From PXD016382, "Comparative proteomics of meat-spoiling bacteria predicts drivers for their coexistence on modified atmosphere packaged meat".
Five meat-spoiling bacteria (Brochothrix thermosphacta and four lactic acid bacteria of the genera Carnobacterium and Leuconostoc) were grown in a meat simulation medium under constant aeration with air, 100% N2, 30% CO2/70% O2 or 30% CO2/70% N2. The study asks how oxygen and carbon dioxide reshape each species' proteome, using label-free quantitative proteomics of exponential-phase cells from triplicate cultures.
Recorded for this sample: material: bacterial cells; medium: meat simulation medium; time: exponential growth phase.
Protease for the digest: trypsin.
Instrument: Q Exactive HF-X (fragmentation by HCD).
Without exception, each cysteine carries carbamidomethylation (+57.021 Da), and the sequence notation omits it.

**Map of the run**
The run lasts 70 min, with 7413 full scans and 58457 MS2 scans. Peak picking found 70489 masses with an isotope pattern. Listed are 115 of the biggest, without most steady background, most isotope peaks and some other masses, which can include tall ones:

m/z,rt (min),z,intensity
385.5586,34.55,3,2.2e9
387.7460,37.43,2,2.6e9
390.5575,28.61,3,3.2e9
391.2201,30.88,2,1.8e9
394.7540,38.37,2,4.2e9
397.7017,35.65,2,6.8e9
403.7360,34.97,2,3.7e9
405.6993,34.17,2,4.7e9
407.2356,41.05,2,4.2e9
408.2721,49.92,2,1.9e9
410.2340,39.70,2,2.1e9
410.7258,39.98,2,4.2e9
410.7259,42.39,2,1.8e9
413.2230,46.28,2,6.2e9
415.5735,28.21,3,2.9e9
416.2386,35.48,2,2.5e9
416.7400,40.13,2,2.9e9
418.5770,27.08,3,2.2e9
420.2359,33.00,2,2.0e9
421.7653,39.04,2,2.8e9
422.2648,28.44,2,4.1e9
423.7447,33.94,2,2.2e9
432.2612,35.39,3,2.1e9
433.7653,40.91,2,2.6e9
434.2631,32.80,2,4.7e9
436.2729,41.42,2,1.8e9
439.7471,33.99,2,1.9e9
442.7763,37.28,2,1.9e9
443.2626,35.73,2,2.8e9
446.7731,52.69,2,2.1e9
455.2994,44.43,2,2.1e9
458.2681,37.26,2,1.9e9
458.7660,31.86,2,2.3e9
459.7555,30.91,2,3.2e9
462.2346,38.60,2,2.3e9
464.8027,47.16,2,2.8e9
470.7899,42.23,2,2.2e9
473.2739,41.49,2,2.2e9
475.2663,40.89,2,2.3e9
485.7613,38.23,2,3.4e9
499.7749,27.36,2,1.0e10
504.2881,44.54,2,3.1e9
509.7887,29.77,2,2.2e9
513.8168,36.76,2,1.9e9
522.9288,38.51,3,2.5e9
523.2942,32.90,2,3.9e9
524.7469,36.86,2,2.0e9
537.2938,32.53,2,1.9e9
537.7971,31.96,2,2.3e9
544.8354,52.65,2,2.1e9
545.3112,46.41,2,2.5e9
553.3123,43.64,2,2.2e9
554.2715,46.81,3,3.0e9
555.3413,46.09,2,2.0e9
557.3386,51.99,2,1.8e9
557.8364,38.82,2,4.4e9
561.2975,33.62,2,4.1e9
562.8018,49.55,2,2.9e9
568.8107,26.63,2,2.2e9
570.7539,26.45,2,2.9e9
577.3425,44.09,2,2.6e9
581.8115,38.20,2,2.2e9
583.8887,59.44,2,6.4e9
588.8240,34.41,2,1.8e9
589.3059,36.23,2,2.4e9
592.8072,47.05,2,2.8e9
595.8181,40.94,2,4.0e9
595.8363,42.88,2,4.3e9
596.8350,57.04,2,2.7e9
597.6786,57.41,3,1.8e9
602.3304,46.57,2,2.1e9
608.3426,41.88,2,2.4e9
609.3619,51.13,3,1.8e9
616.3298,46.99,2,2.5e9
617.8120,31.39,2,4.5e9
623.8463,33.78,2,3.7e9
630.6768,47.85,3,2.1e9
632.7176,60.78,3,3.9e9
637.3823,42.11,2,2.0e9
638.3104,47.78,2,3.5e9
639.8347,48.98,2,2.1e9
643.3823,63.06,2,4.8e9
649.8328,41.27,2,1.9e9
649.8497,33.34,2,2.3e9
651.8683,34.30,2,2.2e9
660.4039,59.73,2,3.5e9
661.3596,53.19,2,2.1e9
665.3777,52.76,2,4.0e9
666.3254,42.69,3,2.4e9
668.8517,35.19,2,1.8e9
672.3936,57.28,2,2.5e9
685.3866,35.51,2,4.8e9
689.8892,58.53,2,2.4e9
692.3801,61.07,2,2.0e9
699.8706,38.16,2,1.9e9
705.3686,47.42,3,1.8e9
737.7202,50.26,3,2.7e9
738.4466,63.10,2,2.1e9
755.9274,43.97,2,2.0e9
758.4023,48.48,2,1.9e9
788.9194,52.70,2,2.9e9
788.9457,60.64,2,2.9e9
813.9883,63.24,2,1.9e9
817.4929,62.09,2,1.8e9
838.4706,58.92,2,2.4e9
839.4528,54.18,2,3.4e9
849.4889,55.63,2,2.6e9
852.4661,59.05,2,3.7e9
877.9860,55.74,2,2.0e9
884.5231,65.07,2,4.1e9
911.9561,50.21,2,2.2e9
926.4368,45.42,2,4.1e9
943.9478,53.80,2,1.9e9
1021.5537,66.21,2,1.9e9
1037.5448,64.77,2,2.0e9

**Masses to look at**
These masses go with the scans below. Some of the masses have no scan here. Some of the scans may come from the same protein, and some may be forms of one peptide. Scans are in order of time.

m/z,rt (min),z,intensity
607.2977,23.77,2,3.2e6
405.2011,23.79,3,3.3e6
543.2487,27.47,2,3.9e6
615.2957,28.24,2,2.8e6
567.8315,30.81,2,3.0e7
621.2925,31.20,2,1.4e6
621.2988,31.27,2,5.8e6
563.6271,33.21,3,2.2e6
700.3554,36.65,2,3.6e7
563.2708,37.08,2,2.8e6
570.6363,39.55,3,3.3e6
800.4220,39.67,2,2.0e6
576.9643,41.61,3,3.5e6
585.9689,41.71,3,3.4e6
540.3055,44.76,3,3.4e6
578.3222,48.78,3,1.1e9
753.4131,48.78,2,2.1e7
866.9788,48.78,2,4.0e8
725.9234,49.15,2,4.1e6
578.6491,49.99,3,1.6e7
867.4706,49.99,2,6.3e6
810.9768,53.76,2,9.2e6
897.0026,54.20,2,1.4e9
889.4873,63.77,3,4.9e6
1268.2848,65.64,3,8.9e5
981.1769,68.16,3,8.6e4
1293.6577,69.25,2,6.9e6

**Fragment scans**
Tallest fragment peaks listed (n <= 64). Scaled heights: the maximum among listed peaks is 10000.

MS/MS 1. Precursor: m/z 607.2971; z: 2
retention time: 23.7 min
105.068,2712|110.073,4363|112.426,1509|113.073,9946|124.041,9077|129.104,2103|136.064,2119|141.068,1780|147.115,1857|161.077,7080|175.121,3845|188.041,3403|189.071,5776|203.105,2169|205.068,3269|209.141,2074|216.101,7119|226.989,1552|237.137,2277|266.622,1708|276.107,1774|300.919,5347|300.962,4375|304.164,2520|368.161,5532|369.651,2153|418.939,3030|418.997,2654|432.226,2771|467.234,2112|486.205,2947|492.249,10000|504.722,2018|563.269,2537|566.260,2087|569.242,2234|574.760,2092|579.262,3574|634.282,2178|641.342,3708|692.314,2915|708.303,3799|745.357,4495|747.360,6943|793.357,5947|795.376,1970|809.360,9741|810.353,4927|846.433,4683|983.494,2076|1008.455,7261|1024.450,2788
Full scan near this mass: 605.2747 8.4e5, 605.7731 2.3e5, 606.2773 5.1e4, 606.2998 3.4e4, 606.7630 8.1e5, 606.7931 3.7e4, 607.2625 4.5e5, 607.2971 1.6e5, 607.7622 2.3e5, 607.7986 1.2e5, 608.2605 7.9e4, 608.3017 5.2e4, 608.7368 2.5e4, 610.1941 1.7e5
Ion assignments:
mz,ion
110.073,immonium H
129.104,y1-H2O
147.115,y1
203.105,a2
368.161,b3
467.234,b4
492.249,y8 2+
634.282,y5
747.360,y6
846.433,y7
983.494,y8
Interpretation: TEHVIEDQDK
Confidence in the match: 0.90
Other contenders: none in contention
Source protein: Pyruvate kinase (pyk, A0A1D2LXA8)
Probably co-isolated: GM[Oxidation]SQTEMQER/2 at m/z 606.76, with y1 175.121, b2 205.068, y2 304.164, y3 432.226, y4 563.269, y5 692.314, y8 1008.455

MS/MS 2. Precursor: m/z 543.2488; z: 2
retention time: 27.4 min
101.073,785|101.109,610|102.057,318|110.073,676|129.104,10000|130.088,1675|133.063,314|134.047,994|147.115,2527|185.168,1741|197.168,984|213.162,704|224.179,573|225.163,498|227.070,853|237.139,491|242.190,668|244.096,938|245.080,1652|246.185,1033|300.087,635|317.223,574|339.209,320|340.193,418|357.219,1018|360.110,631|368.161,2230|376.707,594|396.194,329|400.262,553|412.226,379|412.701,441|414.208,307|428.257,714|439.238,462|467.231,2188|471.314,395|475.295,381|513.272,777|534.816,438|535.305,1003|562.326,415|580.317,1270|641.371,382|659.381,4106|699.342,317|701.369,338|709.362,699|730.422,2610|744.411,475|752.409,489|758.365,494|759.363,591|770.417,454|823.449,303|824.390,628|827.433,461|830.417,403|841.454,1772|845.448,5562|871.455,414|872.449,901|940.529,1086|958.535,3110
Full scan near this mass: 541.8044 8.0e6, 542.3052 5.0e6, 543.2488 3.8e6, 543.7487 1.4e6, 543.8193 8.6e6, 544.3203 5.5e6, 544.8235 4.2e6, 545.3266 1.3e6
Ion assignments:
mz,ion
101.073,immonium Q
102.057,immonium E
110.073,immonium H
134.047,y1
244.096,y2-H2O
245.080,y2-NH3
360.110,y3-NH3
368.161,b3
412.701,b7 2+
439.238,a4
467.231,b4
580.317,b5
709.362,b6
824.390,b7
Interpretation: TEHVIEDQD
Confidence in the match: 0.99
Other contenders: none in contention
Source protein: Pyruvate kinase (pyk, A0A1D2LXA8)

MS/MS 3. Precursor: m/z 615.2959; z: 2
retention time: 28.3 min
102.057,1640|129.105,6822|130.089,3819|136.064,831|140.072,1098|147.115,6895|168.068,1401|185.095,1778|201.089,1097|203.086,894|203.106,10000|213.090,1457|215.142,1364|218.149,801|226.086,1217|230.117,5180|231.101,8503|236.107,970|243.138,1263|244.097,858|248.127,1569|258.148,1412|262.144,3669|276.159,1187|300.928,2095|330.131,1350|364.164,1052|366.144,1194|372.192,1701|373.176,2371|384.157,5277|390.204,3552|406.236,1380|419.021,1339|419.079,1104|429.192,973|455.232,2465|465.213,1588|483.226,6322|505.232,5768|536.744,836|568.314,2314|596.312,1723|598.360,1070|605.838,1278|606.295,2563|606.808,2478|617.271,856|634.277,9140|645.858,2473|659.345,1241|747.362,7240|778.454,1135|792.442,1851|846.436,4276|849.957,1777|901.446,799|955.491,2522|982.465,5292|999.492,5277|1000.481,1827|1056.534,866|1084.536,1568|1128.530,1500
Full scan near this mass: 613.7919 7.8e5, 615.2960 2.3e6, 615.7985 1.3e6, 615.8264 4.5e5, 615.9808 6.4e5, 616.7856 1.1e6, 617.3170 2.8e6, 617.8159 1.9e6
Against scan 1, this peptide measures about 16.00 Da heavier. Shared peaks include that scan's y1, y5, y6 and y7. Moved by the same mass: that scan's b3 to 384.157, b4 to 483.226, y8 to 999.492.
Ion assignments:
mz,ion
102.057,immonium E
129.105,y1-H2O
130.089,y1-NH3
147.115,y1
203.106,a2
213.090,b2-H2O
215.142,int IE-CO
231.101,b2
243.138,int IE
244.097,int DQ
262.144,y2
366.144,b3-H2O
372.192,y3-H2O
373.176,y3-NH3
384.157,b3
390.204,y3
455.232,a4
465.213,b4-H2O
483.226,b4
505.232,y4
568.314,a5
596.312,b5
634.277,y5
747.362,y6
846.436,y7
982.465,y8-NH3
999.492,y8
1128.530,y9
Interpretation: TEH[Oxidation]VIEDQDK
Confidence in the match: 0.90
Other contenders: none in contention
Source protein: Pyruvate kinase (pyk, A0A1D2LXA8)

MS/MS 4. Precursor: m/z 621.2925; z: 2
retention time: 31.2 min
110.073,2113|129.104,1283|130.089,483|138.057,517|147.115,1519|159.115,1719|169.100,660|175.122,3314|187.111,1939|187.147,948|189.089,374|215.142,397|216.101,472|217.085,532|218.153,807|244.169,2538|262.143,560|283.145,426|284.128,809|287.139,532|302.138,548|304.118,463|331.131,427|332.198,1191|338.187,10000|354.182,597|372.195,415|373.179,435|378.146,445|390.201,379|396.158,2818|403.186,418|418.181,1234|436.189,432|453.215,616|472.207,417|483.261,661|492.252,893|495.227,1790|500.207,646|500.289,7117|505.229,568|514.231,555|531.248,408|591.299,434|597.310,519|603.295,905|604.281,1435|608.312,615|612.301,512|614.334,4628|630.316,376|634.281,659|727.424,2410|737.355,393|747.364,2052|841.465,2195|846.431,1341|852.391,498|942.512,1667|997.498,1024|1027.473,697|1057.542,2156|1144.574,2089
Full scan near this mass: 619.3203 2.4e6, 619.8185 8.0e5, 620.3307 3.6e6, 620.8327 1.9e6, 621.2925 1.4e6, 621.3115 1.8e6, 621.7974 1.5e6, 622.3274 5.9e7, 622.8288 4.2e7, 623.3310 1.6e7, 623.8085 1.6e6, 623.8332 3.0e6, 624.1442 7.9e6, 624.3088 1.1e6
Ion assignments:
mz,ion
110.073,immonium H
129.104,y1-H2O
130.089,y1-NH3
147.115,y1
262.143,y2
372.195,y3-H2O
373.179,y3-NH3
378.146,b3-H2O
390.201,y3
396.158,b3
492.252,y8 2+
495.227,b4
505.229,y4
608.312,b5
634.281,y5
737.355,b6
747.364,y6
846.431,y7
852.391,b7
Interpretation: T[Formyl]EHVIEDQDK
Confidence in the match: 0.45
Other contenders: [Formyl]-TEHVIEDQDK (0.40)
The fragments leave the site open.
Source protein: Pyruvate kinase (pyk, A0A1D2LXA8)

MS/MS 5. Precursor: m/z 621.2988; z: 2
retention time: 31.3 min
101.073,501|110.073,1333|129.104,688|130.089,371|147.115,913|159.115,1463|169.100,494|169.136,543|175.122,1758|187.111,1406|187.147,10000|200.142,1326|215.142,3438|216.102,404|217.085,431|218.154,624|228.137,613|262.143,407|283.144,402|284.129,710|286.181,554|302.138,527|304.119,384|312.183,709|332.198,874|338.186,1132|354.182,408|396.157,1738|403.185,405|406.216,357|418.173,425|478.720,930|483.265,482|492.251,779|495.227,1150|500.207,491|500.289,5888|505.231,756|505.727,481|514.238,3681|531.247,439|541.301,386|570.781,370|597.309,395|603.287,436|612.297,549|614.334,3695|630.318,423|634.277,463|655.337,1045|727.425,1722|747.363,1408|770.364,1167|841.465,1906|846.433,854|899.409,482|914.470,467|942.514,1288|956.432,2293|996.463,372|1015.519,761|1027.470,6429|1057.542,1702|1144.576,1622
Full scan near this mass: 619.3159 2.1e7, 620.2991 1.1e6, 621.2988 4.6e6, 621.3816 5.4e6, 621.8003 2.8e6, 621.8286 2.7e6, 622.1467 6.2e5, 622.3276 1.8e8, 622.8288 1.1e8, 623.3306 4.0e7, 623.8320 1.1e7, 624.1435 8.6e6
Ion assignments:
mz,ion
101.073,immonium Q
110.073,immonium H
129.104,y1-H2O
130.089,y1-NH3
147.115,y1
262.143,y2
396.157,b3
492.251,y8 2+
495.227,b4
505.231,y4
634.277,y5
747.363,y6
846.433,y7
Interpretation: T[Formyl]EHVIEDQDK
Confidence in the match: 0.20
Other contenders: [Formyl]-TEHVIEDQDK (0.20)
The fragments leave the site open.
Source protein: Pyruvate kinase (pyk, A0A1D2LXA8), if the peptide is right

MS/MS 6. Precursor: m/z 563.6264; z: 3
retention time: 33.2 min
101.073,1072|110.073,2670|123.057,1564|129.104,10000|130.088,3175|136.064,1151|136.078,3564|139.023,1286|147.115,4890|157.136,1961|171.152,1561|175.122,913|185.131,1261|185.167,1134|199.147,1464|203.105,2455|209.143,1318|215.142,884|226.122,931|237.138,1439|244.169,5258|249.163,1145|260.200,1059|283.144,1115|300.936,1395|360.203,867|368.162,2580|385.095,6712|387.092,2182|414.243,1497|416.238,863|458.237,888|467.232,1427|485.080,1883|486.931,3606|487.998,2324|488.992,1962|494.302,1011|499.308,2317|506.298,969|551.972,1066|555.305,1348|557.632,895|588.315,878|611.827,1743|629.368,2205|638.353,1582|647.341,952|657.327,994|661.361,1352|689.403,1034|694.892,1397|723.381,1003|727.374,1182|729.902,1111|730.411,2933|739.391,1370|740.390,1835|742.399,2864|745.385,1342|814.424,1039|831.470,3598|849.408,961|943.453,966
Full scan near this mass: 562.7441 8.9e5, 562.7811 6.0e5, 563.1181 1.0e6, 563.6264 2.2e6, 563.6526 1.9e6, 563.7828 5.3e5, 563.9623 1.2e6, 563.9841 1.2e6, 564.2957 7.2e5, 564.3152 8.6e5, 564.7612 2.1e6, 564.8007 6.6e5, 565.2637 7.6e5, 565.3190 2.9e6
Against scan 1, the neutral mass is about 475.28 Da heavier. Shared peaks include scan 1's b3, b4 and y1. Moved by the same mass, divided by the ion's charge: scan 1's y8 2+ to 729.902 (y12 2+ here).
Ion assignments:
mz,ion
101.073,immonium Q
110.073,immonium H
129.104,y1-H2O
130.088,y1-NH3
136.078,immonium Y
147.115,y1
203.105,a2
260.200,y2
368.162,b3
467.232,b4
486.931,y12 3+
494.302,y4
557.632,prec-H2O 3+
611.827,y10 2+
661.361,y11 2+
729.902,y12 2+
Interpretation: TEHVIEDQDKAYLK
Confidence in the match: 0.90
Other contenders: none in contention
Source protein: Pyruvate kinase (pyk, A0A1D2LXA8)
Probably co-isolated: GDKLTETLTTQKEPK/3 at m/z 563.65, with y2 244.169, b4 414.243, y5 629.368, b7 745.385, y7 831.470

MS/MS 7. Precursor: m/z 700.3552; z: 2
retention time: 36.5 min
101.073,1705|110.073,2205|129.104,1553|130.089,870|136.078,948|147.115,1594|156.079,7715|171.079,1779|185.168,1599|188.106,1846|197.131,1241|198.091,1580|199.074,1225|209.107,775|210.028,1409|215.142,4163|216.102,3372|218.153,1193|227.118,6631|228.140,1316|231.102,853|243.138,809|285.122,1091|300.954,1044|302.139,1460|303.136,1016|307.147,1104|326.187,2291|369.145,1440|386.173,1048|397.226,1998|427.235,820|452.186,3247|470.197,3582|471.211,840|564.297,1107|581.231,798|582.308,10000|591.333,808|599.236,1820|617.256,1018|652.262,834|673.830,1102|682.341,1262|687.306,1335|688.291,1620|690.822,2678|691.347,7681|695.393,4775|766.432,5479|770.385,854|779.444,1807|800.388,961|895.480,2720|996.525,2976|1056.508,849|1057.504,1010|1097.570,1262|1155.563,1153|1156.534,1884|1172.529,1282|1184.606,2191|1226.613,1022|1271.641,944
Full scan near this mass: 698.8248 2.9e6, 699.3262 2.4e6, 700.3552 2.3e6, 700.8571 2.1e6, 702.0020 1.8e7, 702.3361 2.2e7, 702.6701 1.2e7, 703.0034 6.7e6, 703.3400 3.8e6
Ion assignments:
mz,ion
101.073,a1
110.073,immonium H
156.079,y1
188.106,a2
198.091,b2-H2O
199.074,b2-NH3
209.107,y2-H2O
216.102,b2
227.118,y2
231.102,int TE
285.122,b3-H2O
302.139,int TEA
303.136,b3
326.187,y3
386.173,b4-H2O
397.226,y4
582.308,y6
617.256,b6-NH3
687.306,b7-H2O
688.291,b7-NH3
691.347,prec-H2O 2+
695.393,y7
766.432,y8
800.388,b8-H2O
895.480,y9
996.525,y10
1056.508,b11-H2O
1057.504,b11-NH3
1097.570,y11
1184.606,y12
1226.613,b13-H2O
1271.641,y13
Interpretation: QSSTTEAIGQAVAH
Confidence in the match: 0.99
Other contenders: none in contention
Source protein: Pyruvate kinase (pyk, A0A1D2LXA8)

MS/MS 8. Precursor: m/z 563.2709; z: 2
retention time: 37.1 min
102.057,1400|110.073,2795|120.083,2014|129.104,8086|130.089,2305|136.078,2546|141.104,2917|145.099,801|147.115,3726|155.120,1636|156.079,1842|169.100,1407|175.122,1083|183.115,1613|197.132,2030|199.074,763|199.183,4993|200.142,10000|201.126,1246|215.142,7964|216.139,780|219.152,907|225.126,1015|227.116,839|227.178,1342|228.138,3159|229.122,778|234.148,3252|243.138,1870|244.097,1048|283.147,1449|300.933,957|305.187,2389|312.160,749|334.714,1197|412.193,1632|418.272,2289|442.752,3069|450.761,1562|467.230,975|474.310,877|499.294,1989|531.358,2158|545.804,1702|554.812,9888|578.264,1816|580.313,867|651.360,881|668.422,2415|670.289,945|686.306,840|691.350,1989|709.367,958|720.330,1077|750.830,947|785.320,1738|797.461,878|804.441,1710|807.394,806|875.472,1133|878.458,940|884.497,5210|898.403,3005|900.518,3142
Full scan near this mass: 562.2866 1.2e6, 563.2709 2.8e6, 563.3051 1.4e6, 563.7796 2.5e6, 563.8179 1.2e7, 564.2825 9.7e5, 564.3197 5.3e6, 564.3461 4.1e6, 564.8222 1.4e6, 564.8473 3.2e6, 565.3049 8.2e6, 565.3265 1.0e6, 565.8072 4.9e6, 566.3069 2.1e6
Ion assignments:
mz,ion
102.057,immonium E
110.073,immonium H
156.079,y1
200.142,a2
227.116,y2
228.138,b2
670.289,y6
785.320,y7
898.403,y8
Interpretation: NILDEENAAH
Confidence in the match: 0.90
Other contenders: none in contention
Source protein: Pyruvate kinase (pyk, A0A1D2LXA8)

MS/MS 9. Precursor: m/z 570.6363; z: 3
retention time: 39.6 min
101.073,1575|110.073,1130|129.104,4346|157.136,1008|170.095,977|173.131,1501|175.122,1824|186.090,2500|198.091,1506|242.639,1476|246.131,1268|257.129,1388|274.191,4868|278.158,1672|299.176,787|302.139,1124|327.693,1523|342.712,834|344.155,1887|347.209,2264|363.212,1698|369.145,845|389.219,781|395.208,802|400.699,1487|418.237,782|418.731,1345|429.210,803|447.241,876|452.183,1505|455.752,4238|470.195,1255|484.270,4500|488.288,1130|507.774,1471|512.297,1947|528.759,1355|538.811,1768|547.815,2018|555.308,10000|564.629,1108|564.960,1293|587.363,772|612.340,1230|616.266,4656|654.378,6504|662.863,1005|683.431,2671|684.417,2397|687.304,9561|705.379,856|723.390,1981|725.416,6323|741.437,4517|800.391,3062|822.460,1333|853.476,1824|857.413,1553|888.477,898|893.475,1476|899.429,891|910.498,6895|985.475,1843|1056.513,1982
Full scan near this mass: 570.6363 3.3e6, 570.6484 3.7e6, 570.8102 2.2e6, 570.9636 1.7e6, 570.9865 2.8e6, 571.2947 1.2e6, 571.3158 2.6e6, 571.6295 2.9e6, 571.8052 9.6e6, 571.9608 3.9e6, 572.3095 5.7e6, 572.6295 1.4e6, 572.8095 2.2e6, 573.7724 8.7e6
Ion assignments:
mz,ion
101.073,a1
110.073,immonium H
175.122,y1
186.090,int GQ
198.091,b2-H2O
242.639,y4 2+
257.129,int GQA
278.158,y5 2+
299.176,int IGQ
302.139,int TEA
327.693,y6 2+
347.209,y3
363.212,y7 2+
369.145,b4-NH3
418.237,y8-H2O 2+
418.731,y8-NH3 2+
447.241,y9-NH3 2+
455.752,y9 2+
470.195,b5-NH3
484.270,y4
512.297,y10 2+
538.811,y11-H2O 2+
547.815,y11 2+
555.308,y5
564.629,prec-H2O 3+
564.960,prec-NH3 3+
612.340,y12 2+
616.266,b6
654.378,y6
662.863,y13 2+
687.304,b7
725.416,y7
800.391,b8
853.476,y8
857.413,b9
893.475,y9-NH3
910.498,y9
985.475,b10
1056.513,b11
Interpretation: QSST[Dehydrated]TEAIGQAVAHTAR
Confidence in the match: 0.35
Other contenders: QSS[Dehydrated]TTEAIGQAVAHTAR (0.30); QS[Dehydrated]STTEAIGQAVAHTAR (0.20)
The fragments leave the site open.
Source protein: Pyruvate kinase (pyk, A0A1D2LXA8)

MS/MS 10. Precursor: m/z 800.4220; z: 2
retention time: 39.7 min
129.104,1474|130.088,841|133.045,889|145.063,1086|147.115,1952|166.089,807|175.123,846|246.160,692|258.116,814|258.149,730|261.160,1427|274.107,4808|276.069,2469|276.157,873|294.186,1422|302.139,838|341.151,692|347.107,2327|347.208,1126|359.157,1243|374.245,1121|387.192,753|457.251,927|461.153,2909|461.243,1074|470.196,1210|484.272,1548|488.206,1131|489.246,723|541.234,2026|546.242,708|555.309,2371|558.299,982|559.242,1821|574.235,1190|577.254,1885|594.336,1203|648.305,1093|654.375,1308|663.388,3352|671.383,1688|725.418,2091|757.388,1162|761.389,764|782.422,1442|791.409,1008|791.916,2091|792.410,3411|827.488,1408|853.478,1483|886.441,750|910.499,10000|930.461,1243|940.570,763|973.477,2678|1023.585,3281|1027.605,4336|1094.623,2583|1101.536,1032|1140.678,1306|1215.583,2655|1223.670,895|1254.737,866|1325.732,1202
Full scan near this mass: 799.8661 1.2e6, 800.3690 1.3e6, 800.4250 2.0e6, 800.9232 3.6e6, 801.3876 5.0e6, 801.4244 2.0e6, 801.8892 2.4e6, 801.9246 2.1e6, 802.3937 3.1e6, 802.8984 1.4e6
Ion assignments:
mz,ion
175.123,y1
246.160,y2
258.116,b3-H2O
302.139,int TEA
347.208,y3
484.272,y4
488.206,b5-H2O
555.309,y5
559.242,b6-H2O
577.254,b6
654.375,y6
725.418,y7
791.409,prec-H2O 2+
853.478,y8
910.499,y9
1023.585,y10
1094.623,y11
1223.670,y12
Interpretation: SSTTEAIGQAVAHTAR
Confidence in the match: 0.99
Other contenders: none in contention
Source protein: Pyruvate kinase (pyk, A0A1D2LXA8)

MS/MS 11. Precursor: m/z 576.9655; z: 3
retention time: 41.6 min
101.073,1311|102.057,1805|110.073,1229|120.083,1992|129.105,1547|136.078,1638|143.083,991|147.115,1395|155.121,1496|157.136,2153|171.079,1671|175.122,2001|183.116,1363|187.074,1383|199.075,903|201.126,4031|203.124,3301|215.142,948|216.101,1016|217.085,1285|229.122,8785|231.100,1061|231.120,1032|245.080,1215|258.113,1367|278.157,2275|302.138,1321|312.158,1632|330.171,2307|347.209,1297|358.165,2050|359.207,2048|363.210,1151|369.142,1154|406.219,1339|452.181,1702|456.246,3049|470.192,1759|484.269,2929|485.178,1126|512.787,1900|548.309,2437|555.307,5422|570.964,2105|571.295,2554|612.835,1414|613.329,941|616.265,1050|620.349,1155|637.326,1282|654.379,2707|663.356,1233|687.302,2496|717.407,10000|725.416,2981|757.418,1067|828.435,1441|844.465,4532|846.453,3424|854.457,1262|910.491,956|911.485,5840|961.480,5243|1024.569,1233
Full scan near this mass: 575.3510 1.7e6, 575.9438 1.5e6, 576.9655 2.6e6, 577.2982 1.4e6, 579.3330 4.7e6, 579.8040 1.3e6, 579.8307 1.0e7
Against scan 10, the neutral mass is about 129.05 Da heavier. The peaks in common include that scan's y1, y3, y4, y5, y6 and y7.
Ion assignments:
mz,ion
101.073,a1
102.057,immonium E
110.073,immonium H
175.122,y1
199.075,b2-NH3
216.101,b2
258.113,int GQ[Deamidated]A
278.157,y5 2+
302.138,int TEA
347.209,y3
363.210,y7 2+
456.246,y9 2+
484.269,y4
512.787,y10 2+
548.309,y11 2+
555.307,y5
570.964,prec-H2O 3+
571.295,prec-H2O 3+ isotope
612.835,y12 2+
616.265,b6-H2O
654.379,y6
663.356,y13 2+
687.302,b7-H2O
725.416,y7
854.457,y8
911.485,y9
1024.569,y10
Interpretation: QSSTTEAIGQ[Deamidated]AVAHTAR
Confidence in the match: 0.99
Other contenders: none in contention
Source protein: Pyruvate kinase (pyk, A0A1D2LXA8)

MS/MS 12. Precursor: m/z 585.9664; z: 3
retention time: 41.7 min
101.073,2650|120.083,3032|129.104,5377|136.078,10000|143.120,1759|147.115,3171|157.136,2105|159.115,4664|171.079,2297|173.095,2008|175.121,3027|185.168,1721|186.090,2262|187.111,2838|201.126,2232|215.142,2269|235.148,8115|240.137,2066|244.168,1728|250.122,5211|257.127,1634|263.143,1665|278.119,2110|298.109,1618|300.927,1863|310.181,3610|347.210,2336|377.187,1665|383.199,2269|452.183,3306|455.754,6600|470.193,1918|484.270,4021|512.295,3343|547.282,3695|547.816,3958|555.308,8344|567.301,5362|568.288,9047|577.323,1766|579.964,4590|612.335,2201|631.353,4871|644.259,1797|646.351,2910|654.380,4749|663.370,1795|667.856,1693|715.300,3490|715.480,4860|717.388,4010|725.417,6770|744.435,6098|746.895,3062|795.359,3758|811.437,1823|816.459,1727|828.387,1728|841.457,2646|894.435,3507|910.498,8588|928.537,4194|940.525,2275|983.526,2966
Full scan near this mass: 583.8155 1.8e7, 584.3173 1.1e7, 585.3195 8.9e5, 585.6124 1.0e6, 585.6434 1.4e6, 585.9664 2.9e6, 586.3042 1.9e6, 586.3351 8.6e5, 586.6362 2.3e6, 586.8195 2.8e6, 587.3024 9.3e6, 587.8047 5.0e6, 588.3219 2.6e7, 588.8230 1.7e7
Ion assignments:
mz,ion
101.073,a1
175.121,y1
257.127,int GQA
347.210,y3
455.754,y9 2+
484.270,y4
512.295,y10 2+
547.816,y11 2+
555.308,y5
579.964,prec-H2O 3+
612.335,y12 2+
644.259,b6-H2O
654.380,y6
715.300,b7-H2O
725.417,y7
828.387,b8-H2O
910.498,y9
Interpretation: QSS[Formyl]TTEAIGQAVAHTAR
Confidence in the match: 0.30
Other contenders: QS[Formyl]STTEAIGQAVAHTAR (0.25); QSST[Formyl]TEAIGQAVAHTAR (0.10); QSSTT[Formyl]EAIGQAVAHTAR (0.10)
The fragments leave the site open.
Source protein: Pyruvate kinase (pyk, A0A1D2LXA8), if the peptide is right

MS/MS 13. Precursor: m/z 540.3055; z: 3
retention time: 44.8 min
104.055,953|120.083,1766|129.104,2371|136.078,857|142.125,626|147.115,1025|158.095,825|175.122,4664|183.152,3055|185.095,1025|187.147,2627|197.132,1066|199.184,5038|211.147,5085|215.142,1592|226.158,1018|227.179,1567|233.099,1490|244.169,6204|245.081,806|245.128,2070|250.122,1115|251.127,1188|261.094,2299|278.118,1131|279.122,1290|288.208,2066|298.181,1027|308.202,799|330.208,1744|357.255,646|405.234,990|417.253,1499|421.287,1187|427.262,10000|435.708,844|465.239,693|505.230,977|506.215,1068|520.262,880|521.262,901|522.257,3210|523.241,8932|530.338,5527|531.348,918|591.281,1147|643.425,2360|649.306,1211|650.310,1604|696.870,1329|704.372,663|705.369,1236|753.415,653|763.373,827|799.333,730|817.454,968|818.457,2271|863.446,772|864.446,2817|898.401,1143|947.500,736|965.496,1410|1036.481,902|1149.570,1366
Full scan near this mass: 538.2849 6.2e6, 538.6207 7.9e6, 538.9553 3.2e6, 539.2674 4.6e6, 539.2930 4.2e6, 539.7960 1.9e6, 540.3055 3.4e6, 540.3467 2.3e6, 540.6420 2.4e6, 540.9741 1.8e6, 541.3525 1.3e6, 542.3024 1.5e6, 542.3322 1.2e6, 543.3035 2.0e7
Ion assignments:
mz,ion
129.104,y1-H2O
147.115,y1
199.184,a2
226.158,y2-H2O
227.179,b2
244.169,y2
357.255,y3
696.870,y13 2+
753.415,y14 2+
1149.570,b11
Interpretation: ILDEENAAHVGIIPK
Confidence in the match: 0.85
Other contenders: none in contention
Source protein: Pyruvate kinase (pyk, A0A1D2LXA8)

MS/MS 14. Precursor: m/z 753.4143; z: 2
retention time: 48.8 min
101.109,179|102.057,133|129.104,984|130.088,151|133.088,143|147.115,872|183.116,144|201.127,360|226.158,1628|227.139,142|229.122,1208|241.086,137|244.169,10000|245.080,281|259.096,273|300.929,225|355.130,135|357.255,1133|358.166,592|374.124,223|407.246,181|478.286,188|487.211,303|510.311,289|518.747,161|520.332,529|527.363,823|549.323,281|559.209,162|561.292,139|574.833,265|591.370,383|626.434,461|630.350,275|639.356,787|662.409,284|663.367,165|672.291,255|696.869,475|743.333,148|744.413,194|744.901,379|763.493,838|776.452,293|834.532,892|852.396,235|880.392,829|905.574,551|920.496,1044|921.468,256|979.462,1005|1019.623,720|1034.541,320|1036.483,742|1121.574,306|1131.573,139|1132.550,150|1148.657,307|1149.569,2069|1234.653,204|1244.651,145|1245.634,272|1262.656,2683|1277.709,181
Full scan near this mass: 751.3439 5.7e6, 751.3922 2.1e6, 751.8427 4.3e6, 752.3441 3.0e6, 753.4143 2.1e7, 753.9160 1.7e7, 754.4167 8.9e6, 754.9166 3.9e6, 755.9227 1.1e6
Compared with scan 13, this peptide measures about 113.08 Da lighter. The peaks in common include that scan's y1, y2, y3 and y13 2+. Shifted by that mass: scan 13's b11 to 1036.483 (b10 here).
Ion assignments:
mz,ion
101.109,immonium K
102.057,immonium E
129.104,y1-H2O
130.088,y1-NH3
147.115,y1
201.127,a2
226.158,y2-H2O
227.139,y2-NH3
229.122,b2
241.086,int EE-H2O
244.169,y2
245.080,int DE
259.096,int EE
357.255,y3
358.166,b3
374.124,int DEE
407.246,int HVGI
487.211,b4
510.311,y10 2+
518.747,b10 2+
527.363,y5
574.833,y11 2+
626.434,y6
630.350,y12-H2O 2+
639.356,y12 2+
672.291,b6
696.869,y13 2+
743.333,b7
744.413,prec-H2O 2+
744.901,prec-NH3 2+
763.493,y7
834.532,y8
852.396,a8
880.392,b8
905.574,y9
979.462,b9
1019.623,y10
1036.483,b10
1121.574,a11
1132.550,b11-NH3
1148.657,y11
1149.569,b11
1234.653,a12
1244.651,b12-H2O
1245.634,b12-NH3
1262.656,b12
1277.709,y12
Interpretation: LDEENAAHVGIIPK
Confidence in the match: 0.99
Other contenders: none in contention
Source protein: Pyruvate kinase (pyk, A0A1D2LXA8)

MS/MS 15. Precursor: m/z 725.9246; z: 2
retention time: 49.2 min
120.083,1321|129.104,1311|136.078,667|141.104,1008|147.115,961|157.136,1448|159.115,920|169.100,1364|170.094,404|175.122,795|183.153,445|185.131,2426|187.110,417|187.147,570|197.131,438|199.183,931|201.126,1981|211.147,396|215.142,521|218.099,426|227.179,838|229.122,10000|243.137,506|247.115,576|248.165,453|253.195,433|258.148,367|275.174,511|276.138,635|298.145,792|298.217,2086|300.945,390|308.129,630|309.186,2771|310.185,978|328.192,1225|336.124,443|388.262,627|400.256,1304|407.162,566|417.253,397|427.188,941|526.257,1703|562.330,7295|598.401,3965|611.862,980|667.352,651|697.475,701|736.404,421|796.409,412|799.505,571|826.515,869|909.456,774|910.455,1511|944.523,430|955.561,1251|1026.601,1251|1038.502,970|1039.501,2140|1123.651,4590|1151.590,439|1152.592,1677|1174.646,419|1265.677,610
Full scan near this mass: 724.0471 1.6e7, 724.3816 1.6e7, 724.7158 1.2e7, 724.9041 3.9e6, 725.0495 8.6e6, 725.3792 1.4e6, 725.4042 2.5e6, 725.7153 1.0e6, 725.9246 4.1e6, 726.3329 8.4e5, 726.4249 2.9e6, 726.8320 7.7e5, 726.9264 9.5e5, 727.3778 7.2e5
Ion assignments:
mz,ion
129.104,y1-H2O
141.104,int PA-CO
147.115,y1
169.100,int PA
183.153,int PI-CO
197.131,int VP
199.183,int II-CO
201.126,a2
211.147,int PI
227.179,int II
229.122,b2
258.148,y2-NH3
275.174,y2
298.145,int PAE
310.185,b3-H2O
328.192,b3
388.262,y3
427.188,int PAEE
526.257,int PAEEV
562.330,y10 2+
598.401,y5
611.862,y11 2+
697.475,y6
826.515,y7
955.561,y8
1026.601,y9
1123.651,y10
Interpretation: VEVPAEEVPIIQK
Confidence in the match: 0.99
Other contenders: none in contention
Source protein: Pyruvate kinase (pyk, A0A1D2LXA8)

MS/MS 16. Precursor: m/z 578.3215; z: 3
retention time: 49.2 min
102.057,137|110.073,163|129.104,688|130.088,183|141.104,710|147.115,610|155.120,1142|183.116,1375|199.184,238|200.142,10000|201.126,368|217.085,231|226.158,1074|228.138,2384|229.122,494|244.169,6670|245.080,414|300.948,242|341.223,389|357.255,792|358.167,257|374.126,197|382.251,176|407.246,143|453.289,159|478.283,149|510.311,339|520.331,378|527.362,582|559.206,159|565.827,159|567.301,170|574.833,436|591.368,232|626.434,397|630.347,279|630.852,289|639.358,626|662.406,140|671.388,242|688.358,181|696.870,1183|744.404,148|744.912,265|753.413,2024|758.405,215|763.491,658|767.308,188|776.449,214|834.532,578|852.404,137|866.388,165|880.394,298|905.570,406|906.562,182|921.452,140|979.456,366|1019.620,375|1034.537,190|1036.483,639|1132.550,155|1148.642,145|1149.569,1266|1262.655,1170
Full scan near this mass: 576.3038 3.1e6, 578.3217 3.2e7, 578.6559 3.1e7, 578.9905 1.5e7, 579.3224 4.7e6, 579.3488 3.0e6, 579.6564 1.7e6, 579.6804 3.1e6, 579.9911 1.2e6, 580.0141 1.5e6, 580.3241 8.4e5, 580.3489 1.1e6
Relative to scan 13, this peptide measures about 114.05 Da heavier. The peaks in common include that scan's y1, y2, y3, y13 2+ and y14 2+. Moved by the same mass: that scan's b2 to 341.223 (b3 here).
Ion assignments:
mz,ion
102.057,immonium E
110.073,immonium H
129.104,y1-H2O
130.088,y1-NH3
147.115,y1
200.142,a2
201.126,int LD-CO
217.085,int DE-CO
226.158,y2-H2O
228.138,b2
229.122,int LD
244.169,y2
245.080,int DE
341.223,b3
357.255,y3
358.167,int LDE
374.126,int DEE
382.251,y7 2+
407.246,int HVGI
453.289,y9 2+
510.311,y10 2+
527.362,y5
565.827,y11-H2O 2+
574.833,y11 2+
626.434,y6
630.347,y12-H2O 2+
630.852,y12-H2O 2+ isotope
639.358,y12 2+
688.358,y13-NH3 2+
696.870,y13 2+
744.404,y14-H2O 2+
744.912,y14-H2O 2+ isotope
753.413,y14 2+
763.491,y7
834.532,y8
905.570,y9
1019.620,y10
Interpretation: NILDEENAAHVGIIPK
Confidence in the match: 0.99
Other contenders: none in contention
Source protein: Pyruvate kinase (pyk, A0A1D2LXA8)

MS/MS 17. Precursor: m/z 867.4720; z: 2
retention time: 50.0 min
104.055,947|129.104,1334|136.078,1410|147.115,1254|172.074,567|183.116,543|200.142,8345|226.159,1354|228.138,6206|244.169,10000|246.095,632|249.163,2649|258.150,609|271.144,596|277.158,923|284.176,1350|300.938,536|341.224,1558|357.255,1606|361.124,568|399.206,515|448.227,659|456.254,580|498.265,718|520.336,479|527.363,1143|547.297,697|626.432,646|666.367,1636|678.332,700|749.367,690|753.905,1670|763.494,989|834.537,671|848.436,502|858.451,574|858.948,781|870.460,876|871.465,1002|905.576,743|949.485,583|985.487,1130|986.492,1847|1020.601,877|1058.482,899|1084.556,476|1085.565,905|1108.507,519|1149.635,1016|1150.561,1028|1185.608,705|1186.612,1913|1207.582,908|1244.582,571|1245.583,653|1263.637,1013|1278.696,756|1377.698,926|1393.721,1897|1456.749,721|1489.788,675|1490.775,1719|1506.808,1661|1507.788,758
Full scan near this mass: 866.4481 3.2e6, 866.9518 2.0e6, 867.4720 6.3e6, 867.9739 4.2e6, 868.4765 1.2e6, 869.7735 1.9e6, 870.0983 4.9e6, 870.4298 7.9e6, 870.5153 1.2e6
Against scan 16, the neutral mass is about 0.99 Da heavier. Shared peaks include scan 16's y1, y2, y3, y5, y6, y7, y8 and y9. Moved by the same mass, divided by the ion's charge: that scan's y10 to 1020.601, y14 2+ to 753.905.
Ion assignments:
mz,ion
129.104,y1-H2O
147.115,y1
200.142,a2
226.159,y2-H2O
228.138,b2
244.169,y2
341.224,b3
357.255,y3
456.254,b4
527.363,y5
626.432,y6
753.905,y14 2+
763.494,y7
834.537,y8
905.576,y9
1020.601,y10
1108.507,b10
1149.635,y11
1207.582,b11
1278.696,y12
1393.721,y13
1489.788,y14-NH3
1490.775,b14
1506.808,y14
Interpretation: NILDEEN[Deamidated]AAHVGIIPK
Confidence in the match: 0.99
Other contenders: none in contention
Source protein: Pyruvate kinase (pyk, A0A1D2LXA8)

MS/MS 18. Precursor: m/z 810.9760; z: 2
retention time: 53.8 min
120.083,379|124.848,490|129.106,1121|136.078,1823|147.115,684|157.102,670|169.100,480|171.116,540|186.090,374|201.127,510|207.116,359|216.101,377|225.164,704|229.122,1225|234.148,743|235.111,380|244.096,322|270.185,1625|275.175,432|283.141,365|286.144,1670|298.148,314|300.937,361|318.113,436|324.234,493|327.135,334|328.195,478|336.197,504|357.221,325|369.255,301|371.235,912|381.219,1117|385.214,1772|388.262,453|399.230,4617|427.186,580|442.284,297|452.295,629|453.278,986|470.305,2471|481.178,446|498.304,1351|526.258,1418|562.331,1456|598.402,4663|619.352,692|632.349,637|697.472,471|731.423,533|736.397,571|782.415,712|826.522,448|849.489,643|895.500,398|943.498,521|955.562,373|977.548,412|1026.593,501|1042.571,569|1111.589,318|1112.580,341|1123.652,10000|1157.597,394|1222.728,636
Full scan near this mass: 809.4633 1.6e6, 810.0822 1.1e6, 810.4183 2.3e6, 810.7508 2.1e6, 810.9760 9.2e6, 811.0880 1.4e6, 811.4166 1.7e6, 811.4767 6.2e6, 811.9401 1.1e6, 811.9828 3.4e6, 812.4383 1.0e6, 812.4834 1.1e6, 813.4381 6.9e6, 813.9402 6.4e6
Relative to scan 15, the neutral mass is about 170.10 Da heavier. The peaks in common include that scan's y3, y5, y6, y7, y8, y9, y10 and y10 2+. Shifted by that mass: that scan's b2 to 399.230 (b4 here), b3 to 498.304 (b5 here).
Ion assignments:
mz,ion
147.115,y1
169.100,int PA
171.116,b2
201.127,int VE-CO
229.122,int VE
270.185,b3
275.175,y2
286.144,int GVE
324.234,int PII
371.235,y3-NH3
381.219,b4-H2O
385.214,int GVEV
388.262,y3
399.230,b4
427.186,int PAEE
452.295,int PIIQ
470.305,a5
498.304,b5
526.258,int PAEEV
562.331,y10 2+
598.402,y5
697.472,y6
826.522,y7
955.562,y8
1026.593,y9
1123.652,y10
1222.728,y11
Interpretation: LGVEVPAEEVPIIQK
Confidence in the match: 0.99
Other contenders: none in contention
Source protein: Pyruvate kinase (pyk, A0A1D2LXA8)

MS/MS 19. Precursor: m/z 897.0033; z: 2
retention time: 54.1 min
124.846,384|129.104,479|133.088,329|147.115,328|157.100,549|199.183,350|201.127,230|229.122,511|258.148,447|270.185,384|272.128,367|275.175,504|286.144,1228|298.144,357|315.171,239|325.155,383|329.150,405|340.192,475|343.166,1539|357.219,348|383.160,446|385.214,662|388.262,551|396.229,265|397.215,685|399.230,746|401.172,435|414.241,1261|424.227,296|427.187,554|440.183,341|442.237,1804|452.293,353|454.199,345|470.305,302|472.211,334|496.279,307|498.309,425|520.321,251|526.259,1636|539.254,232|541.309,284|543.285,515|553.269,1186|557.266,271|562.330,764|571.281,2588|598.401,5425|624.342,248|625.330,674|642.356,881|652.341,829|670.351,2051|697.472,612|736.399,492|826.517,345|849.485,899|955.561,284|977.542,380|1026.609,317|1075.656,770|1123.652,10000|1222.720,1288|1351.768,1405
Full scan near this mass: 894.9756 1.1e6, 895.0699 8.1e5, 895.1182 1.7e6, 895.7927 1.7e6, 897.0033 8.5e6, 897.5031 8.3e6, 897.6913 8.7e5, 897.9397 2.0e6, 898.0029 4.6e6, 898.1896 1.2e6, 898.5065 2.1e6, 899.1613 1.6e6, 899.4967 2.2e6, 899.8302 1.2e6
Relative to scan 18, this peptide measures about 172.05 Da heavier. The peaks in common include that scan's y3, y5, y6, y7, y8, y10, y10 2+ and y11. Moved by the same mass: that scan's b2 to 343.166 (b4 here), b3 to 442.237 (b5 here), b4 to 571.281 (b6 here), b5 to 670.351 (b7 here).
Ion assignments:
mz,ion
129.104,y1-H2O
147.115,y1
157.100,int GV
201.127,int DL-CO
229.122,int DL
258.148,a3
270.185,int LGV
275.175,y2
286.144,b3
298.144,int PAE
315.171,a4
325.155,b4-H2O
343.166,b4
385.214,int DLGV
388.262,y3
397.215,int EVPA
399.230,int LGVE
414.241,a5
424.227,b5-H2O
427.187,int PAEE
442.237,b5
452.293,int PIIQ
526.259,int PAEEV
543.285,a6
553.269,b6-H2O
562.330,y10 2+
571.281,b6
598.401,y5
642.356,a7
652.341,b7-H2O
670.351,b7
697.472,y6
826.517,y7
955.561,y8
1123.652,y10
1222.720,y11
1351.768,y12
Interpretation: GDLGVEVPAEEVPIIQK
Confidence in the match: 0.99
Other contenders: none in contention
Source protein: Pyruvate kinase (pyk, A0A1D2LXA8)

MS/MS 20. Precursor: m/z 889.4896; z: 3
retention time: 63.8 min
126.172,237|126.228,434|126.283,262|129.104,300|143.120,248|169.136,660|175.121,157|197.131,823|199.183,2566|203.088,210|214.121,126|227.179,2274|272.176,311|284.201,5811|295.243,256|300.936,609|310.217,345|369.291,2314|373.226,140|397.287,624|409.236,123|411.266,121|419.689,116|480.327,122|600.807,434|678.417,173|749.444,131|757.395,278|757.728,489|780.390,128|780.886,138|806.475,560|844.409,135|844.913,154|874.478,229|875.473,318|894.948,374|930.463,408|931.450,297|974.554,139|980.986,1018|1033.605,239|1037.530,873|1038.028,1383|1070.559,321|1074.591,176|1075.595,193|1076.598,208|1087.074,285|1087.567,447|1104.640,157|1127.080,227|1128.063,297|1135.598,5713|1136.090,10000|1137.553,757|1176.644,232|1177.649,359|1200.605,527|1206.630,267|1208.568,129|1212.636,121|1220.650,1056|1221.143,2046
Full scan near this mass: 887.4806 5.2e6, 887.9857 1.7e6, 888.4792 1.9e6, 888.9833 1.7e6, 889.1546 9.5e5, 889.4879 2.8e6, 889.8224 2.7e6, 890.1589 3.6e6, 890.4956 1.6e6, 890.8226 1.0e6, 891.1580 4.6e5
Ion assignments:
mz,ion
175.121,y1
199.183,a2
227.179,b2
284.201,b3
310.217,int LPV
369.291,a4
373.226,y3
397.287,b4
411.266,int PVIT
600.807,y10 2+
780.390,y13 2+
780.886,y13 2+ isotope
844.409,y14 2+
844.913,y14 2+ isotope
894.948,y15 2+
930.463,y16 2+
980.986,y17 2+
1037.530,y18 2+
1038.028,y18 2+ isotope
1087.074,y19 2+
1087.567,y19 2+ isotope
1127.080,y20-NH3 2+
1135.598,y20 2+
1200.605,y10
1220.650,y22 2+
1221.143,y22 2+ isotope
Interpretation: LLGLPVITATQMLDSMQNNPRPTR
Confidence in the match: 0.90
Other contenders: none in contention
Source protein: Pyruvate kinase (pyk, A0A1D2LXA8)

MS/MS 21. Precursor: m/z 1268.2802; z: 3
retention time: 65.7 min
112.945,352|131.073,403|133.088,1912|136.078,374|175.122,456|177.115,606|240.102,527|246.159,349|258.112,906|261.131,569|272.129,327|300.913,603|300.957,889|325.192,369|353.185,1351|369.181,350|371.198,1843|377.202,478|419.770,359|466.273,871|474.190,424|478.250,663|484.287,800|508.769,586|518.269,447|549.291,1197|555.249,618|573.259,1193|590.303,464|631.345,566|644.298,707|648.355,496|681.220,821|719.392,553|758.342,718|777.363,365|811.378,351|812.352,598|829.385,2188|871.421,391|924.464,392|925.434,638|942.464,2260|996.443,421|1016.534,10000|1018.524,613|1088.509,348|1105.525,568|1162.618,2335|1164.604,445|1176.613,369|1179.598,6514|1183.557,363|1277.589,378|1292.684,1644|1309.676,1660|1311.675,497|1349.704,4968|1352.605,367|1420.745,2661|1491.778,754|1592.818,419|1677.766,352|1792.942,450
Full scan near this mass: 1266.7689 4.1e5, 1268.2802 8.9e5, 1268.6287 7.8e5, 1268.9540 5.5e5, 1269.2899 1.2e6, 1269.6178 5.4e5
Ion assignments:
mz,ion
136.078,immonium Y
175.122,y1
246.159,y2
261.131,int IM[Oxidation]
272.129,b3
369.181,int PAEA
371.198,int AEAV
377.202,y3
474.190,b5
478.250,y4
508.769,y10 2+
549.291,y5
555.249,b6-H2O
573.259,b6
590.303,y11 2+
644.298,b7
648.355,y6
719.392,y7
758.342,b8
811.378,b9-H2O
812.352,b9-NH3
829.385,b9
924.464,y19-H2O 2+
925.434,b10-NH3
942.464,b10
1016.534,y10
1088.509,b11-NH3
1105.525,b11
1179.598,y11
1277.589,b13
1292.684,y12
1349.704,y13
1420.745,y14
1491.778,y15
1592.818,y16
1677.766,b17
Interpretation: AEASDVANAIYDGTDAIM[Oxidation]LSGETAAGLYPAEAVATMAR
Confidence in the match: 0.99
Other contenders: none in contention
Source protein: Pyruvate kinase (pyk, A0A1D2LXA8)

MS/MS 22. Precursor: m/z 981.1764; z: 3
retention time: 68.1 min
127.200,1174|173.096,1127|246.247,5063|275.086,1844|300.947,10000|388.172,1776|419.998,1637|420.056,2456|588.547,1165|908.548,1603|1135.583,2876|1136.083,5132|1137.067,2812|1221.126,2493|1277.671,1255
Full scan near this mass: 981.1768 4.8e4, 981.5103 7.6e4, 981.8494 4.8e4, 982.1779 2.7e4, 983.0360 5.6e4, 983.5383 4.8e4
Ion assignments:
mz,ion
275.086,b2
388.172,b3
1136.083,y20 2+
1221.126,y22 2+
1277.671,y23 2+
Interpretation: CNLLGLPVITATQMLDSMQN[Deamidated]NPRPTR
Confidence in the match: 0.15
Other contenders: CNLLGLPVITATQMLDSMQNN[Deamidated]PRPTR (0.15)
The fragments leave the site open.
Source protein: Pyruvate kinase (pyk, A0A1D2LXA8), if the peptide is right

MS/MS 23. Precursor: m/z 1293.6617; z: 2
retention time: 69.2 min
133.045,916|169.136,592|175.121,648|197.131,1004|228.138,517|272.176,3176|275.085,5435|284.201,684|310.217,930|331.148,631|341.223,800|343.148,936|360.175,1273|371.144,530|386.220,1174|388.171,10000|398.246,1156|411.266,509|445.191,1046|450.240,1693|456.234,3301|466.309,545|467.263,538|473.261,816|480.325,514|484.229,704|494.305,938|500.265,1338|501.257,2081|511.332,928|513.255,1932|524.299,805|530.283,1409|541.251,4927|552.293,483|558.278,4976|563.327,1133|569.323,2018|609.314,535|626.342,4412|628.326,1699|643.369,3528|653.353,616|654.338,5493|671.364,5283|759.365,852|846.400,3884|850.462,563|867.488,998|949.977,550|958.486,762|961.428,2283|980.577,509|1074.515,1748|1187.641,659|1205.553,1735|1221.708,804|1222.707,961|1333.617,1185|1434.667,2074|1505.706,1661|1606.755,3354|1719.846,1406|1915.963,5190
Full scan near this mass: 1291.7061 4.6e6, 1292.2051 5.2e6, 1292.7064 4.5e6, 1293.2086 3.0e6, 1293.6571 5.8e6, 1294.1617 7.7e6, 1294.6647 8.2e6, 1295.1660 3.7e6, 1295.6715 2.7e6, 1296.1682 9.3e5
Ion assignments:
mz,ion
133.045,a1
169.136,int PV-CO
175.121,y1
197.131,int PV
228.138,int NL
272.176,y2
275.085,b2
284.201,int LLG
310.217,int LPV
341.223,int NLL
360.175,a3
371.144,b3-NH3
386.220,y3
388.171,b3
398.246,int NLLG
411.266,int PVIT
473.261,a4
484.229,b4-NH3
500.265,y4
501.257,b4
530.283,a5
541.251,b5-NH3
558.278,b5
628.326,y5
643.369,a6
653.353,b6-H2O
654.338,b6-NH3
671.364,b6
759.365,y6
846.400,y7
850.462,b8-NH3
867.488,b8
949.977,y17-NH3 2+
958.486,y17 2+
961.428,y8
980.577,b9
1074.515,y9
1205.553,y10
1333.617,y11
1434.667,y12
1505.706,y13
1606.755,y14
1719.846,y15
1915.963,y17
Interpretation: CNLLGLPVITATQMLDSMQNNPR
Confidence in the match: 0.99
Other contenders: none in contention
Source protein: Pyruvate kinase (pyk, A0A1D2LXA8)

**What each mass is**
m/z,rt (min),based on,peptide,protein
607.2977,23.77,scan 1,TEHVIEDQDK,pyk
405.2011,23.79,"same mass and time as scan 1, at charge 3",TEHVIEDQDK,pyk
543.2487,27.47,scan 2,TEHVIEDQD,pyk
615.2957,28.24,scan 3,TEH[Oxidation]VIEDQDK,pyk
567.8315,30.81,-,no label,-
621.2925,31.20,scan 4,T[Formyl]EHVIEDQDK (site uncertain),pyk
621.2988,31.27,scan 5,T[Formyl]EHVIEDQDK (only a guess),"pyk, if the peptide is right"
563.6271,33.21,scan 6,TEHVIEDQDKAYLK,pyk
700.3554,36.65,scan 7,QSSTTEAIGQAVAH,pyk
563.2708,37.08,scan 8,NILDEENAAH,pyk
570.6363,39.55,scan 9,QSST[Dehydrated]TEAIGQAVAHTAR (site uncertain),pyk
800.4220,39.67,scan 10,SSTTEAIGQAVAHTAR,pyk
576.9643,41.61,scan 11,QSSTTEAIGQ[Deamidated]AVAHTAR,pyk
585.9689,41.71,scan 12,QSS[Formyl]TTEAIGQAVAHTAR (only a guess),"pyk, if the peptide is right"
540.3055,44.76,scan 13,ILDEENAAHVGIIPK,pyk
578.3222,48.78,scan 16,NILDEENAAHVGIIPK,pyk
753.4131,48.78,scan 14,LDEENAAHVGIIPK,pyk
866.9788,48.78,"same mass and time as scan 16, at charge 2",NILDEENAAHVGIIPK,pyk
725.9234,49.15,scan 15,VEVPAEEVPIIQK,pyk
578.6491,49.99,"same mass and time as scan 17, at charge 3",NILDEEN[Deamidated]AAHVGIIPK,pyk
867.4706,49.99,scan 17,NILDEEN[Deamidated]AAHVGIIPK,pyk
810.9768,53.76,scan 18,LGVEVPAEEVPIIQK,pyk
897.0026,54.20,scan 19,GDLGVEVPAEEVPIIQK,pyk
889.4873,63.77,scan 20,LLGLPVITATQMLDSMQNNPRPTR,pyk
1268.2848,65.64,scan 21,AEASDVANAIYDGTDAIM[Oxidation]LSGETAAGLYPAEAVATMAR,pyk
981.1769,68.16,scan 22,CNLLGLPVITATQMLDSMQN[Deamidated]NPRPTR (only a guess),"pyk, if the peptide is right"
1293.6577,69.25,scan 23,CNLLGLPVITATQMLDSMQNNPR,pyk

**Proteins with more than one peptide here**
- Scans 1, 2, 3, 4, 6, 7, 8, 9, 10, 11, 13, 14, 15, 16, 17, 18, 19, 20, 21 and 23: 16 peptides of Pyruvate kinase (pyk, A0A1D2LXA8). These scans cover residues 206-221, 246-262, 268-331, 336-349 and 353-369 of its 474 residues. Scans 5, 12 and 22 may belong here too.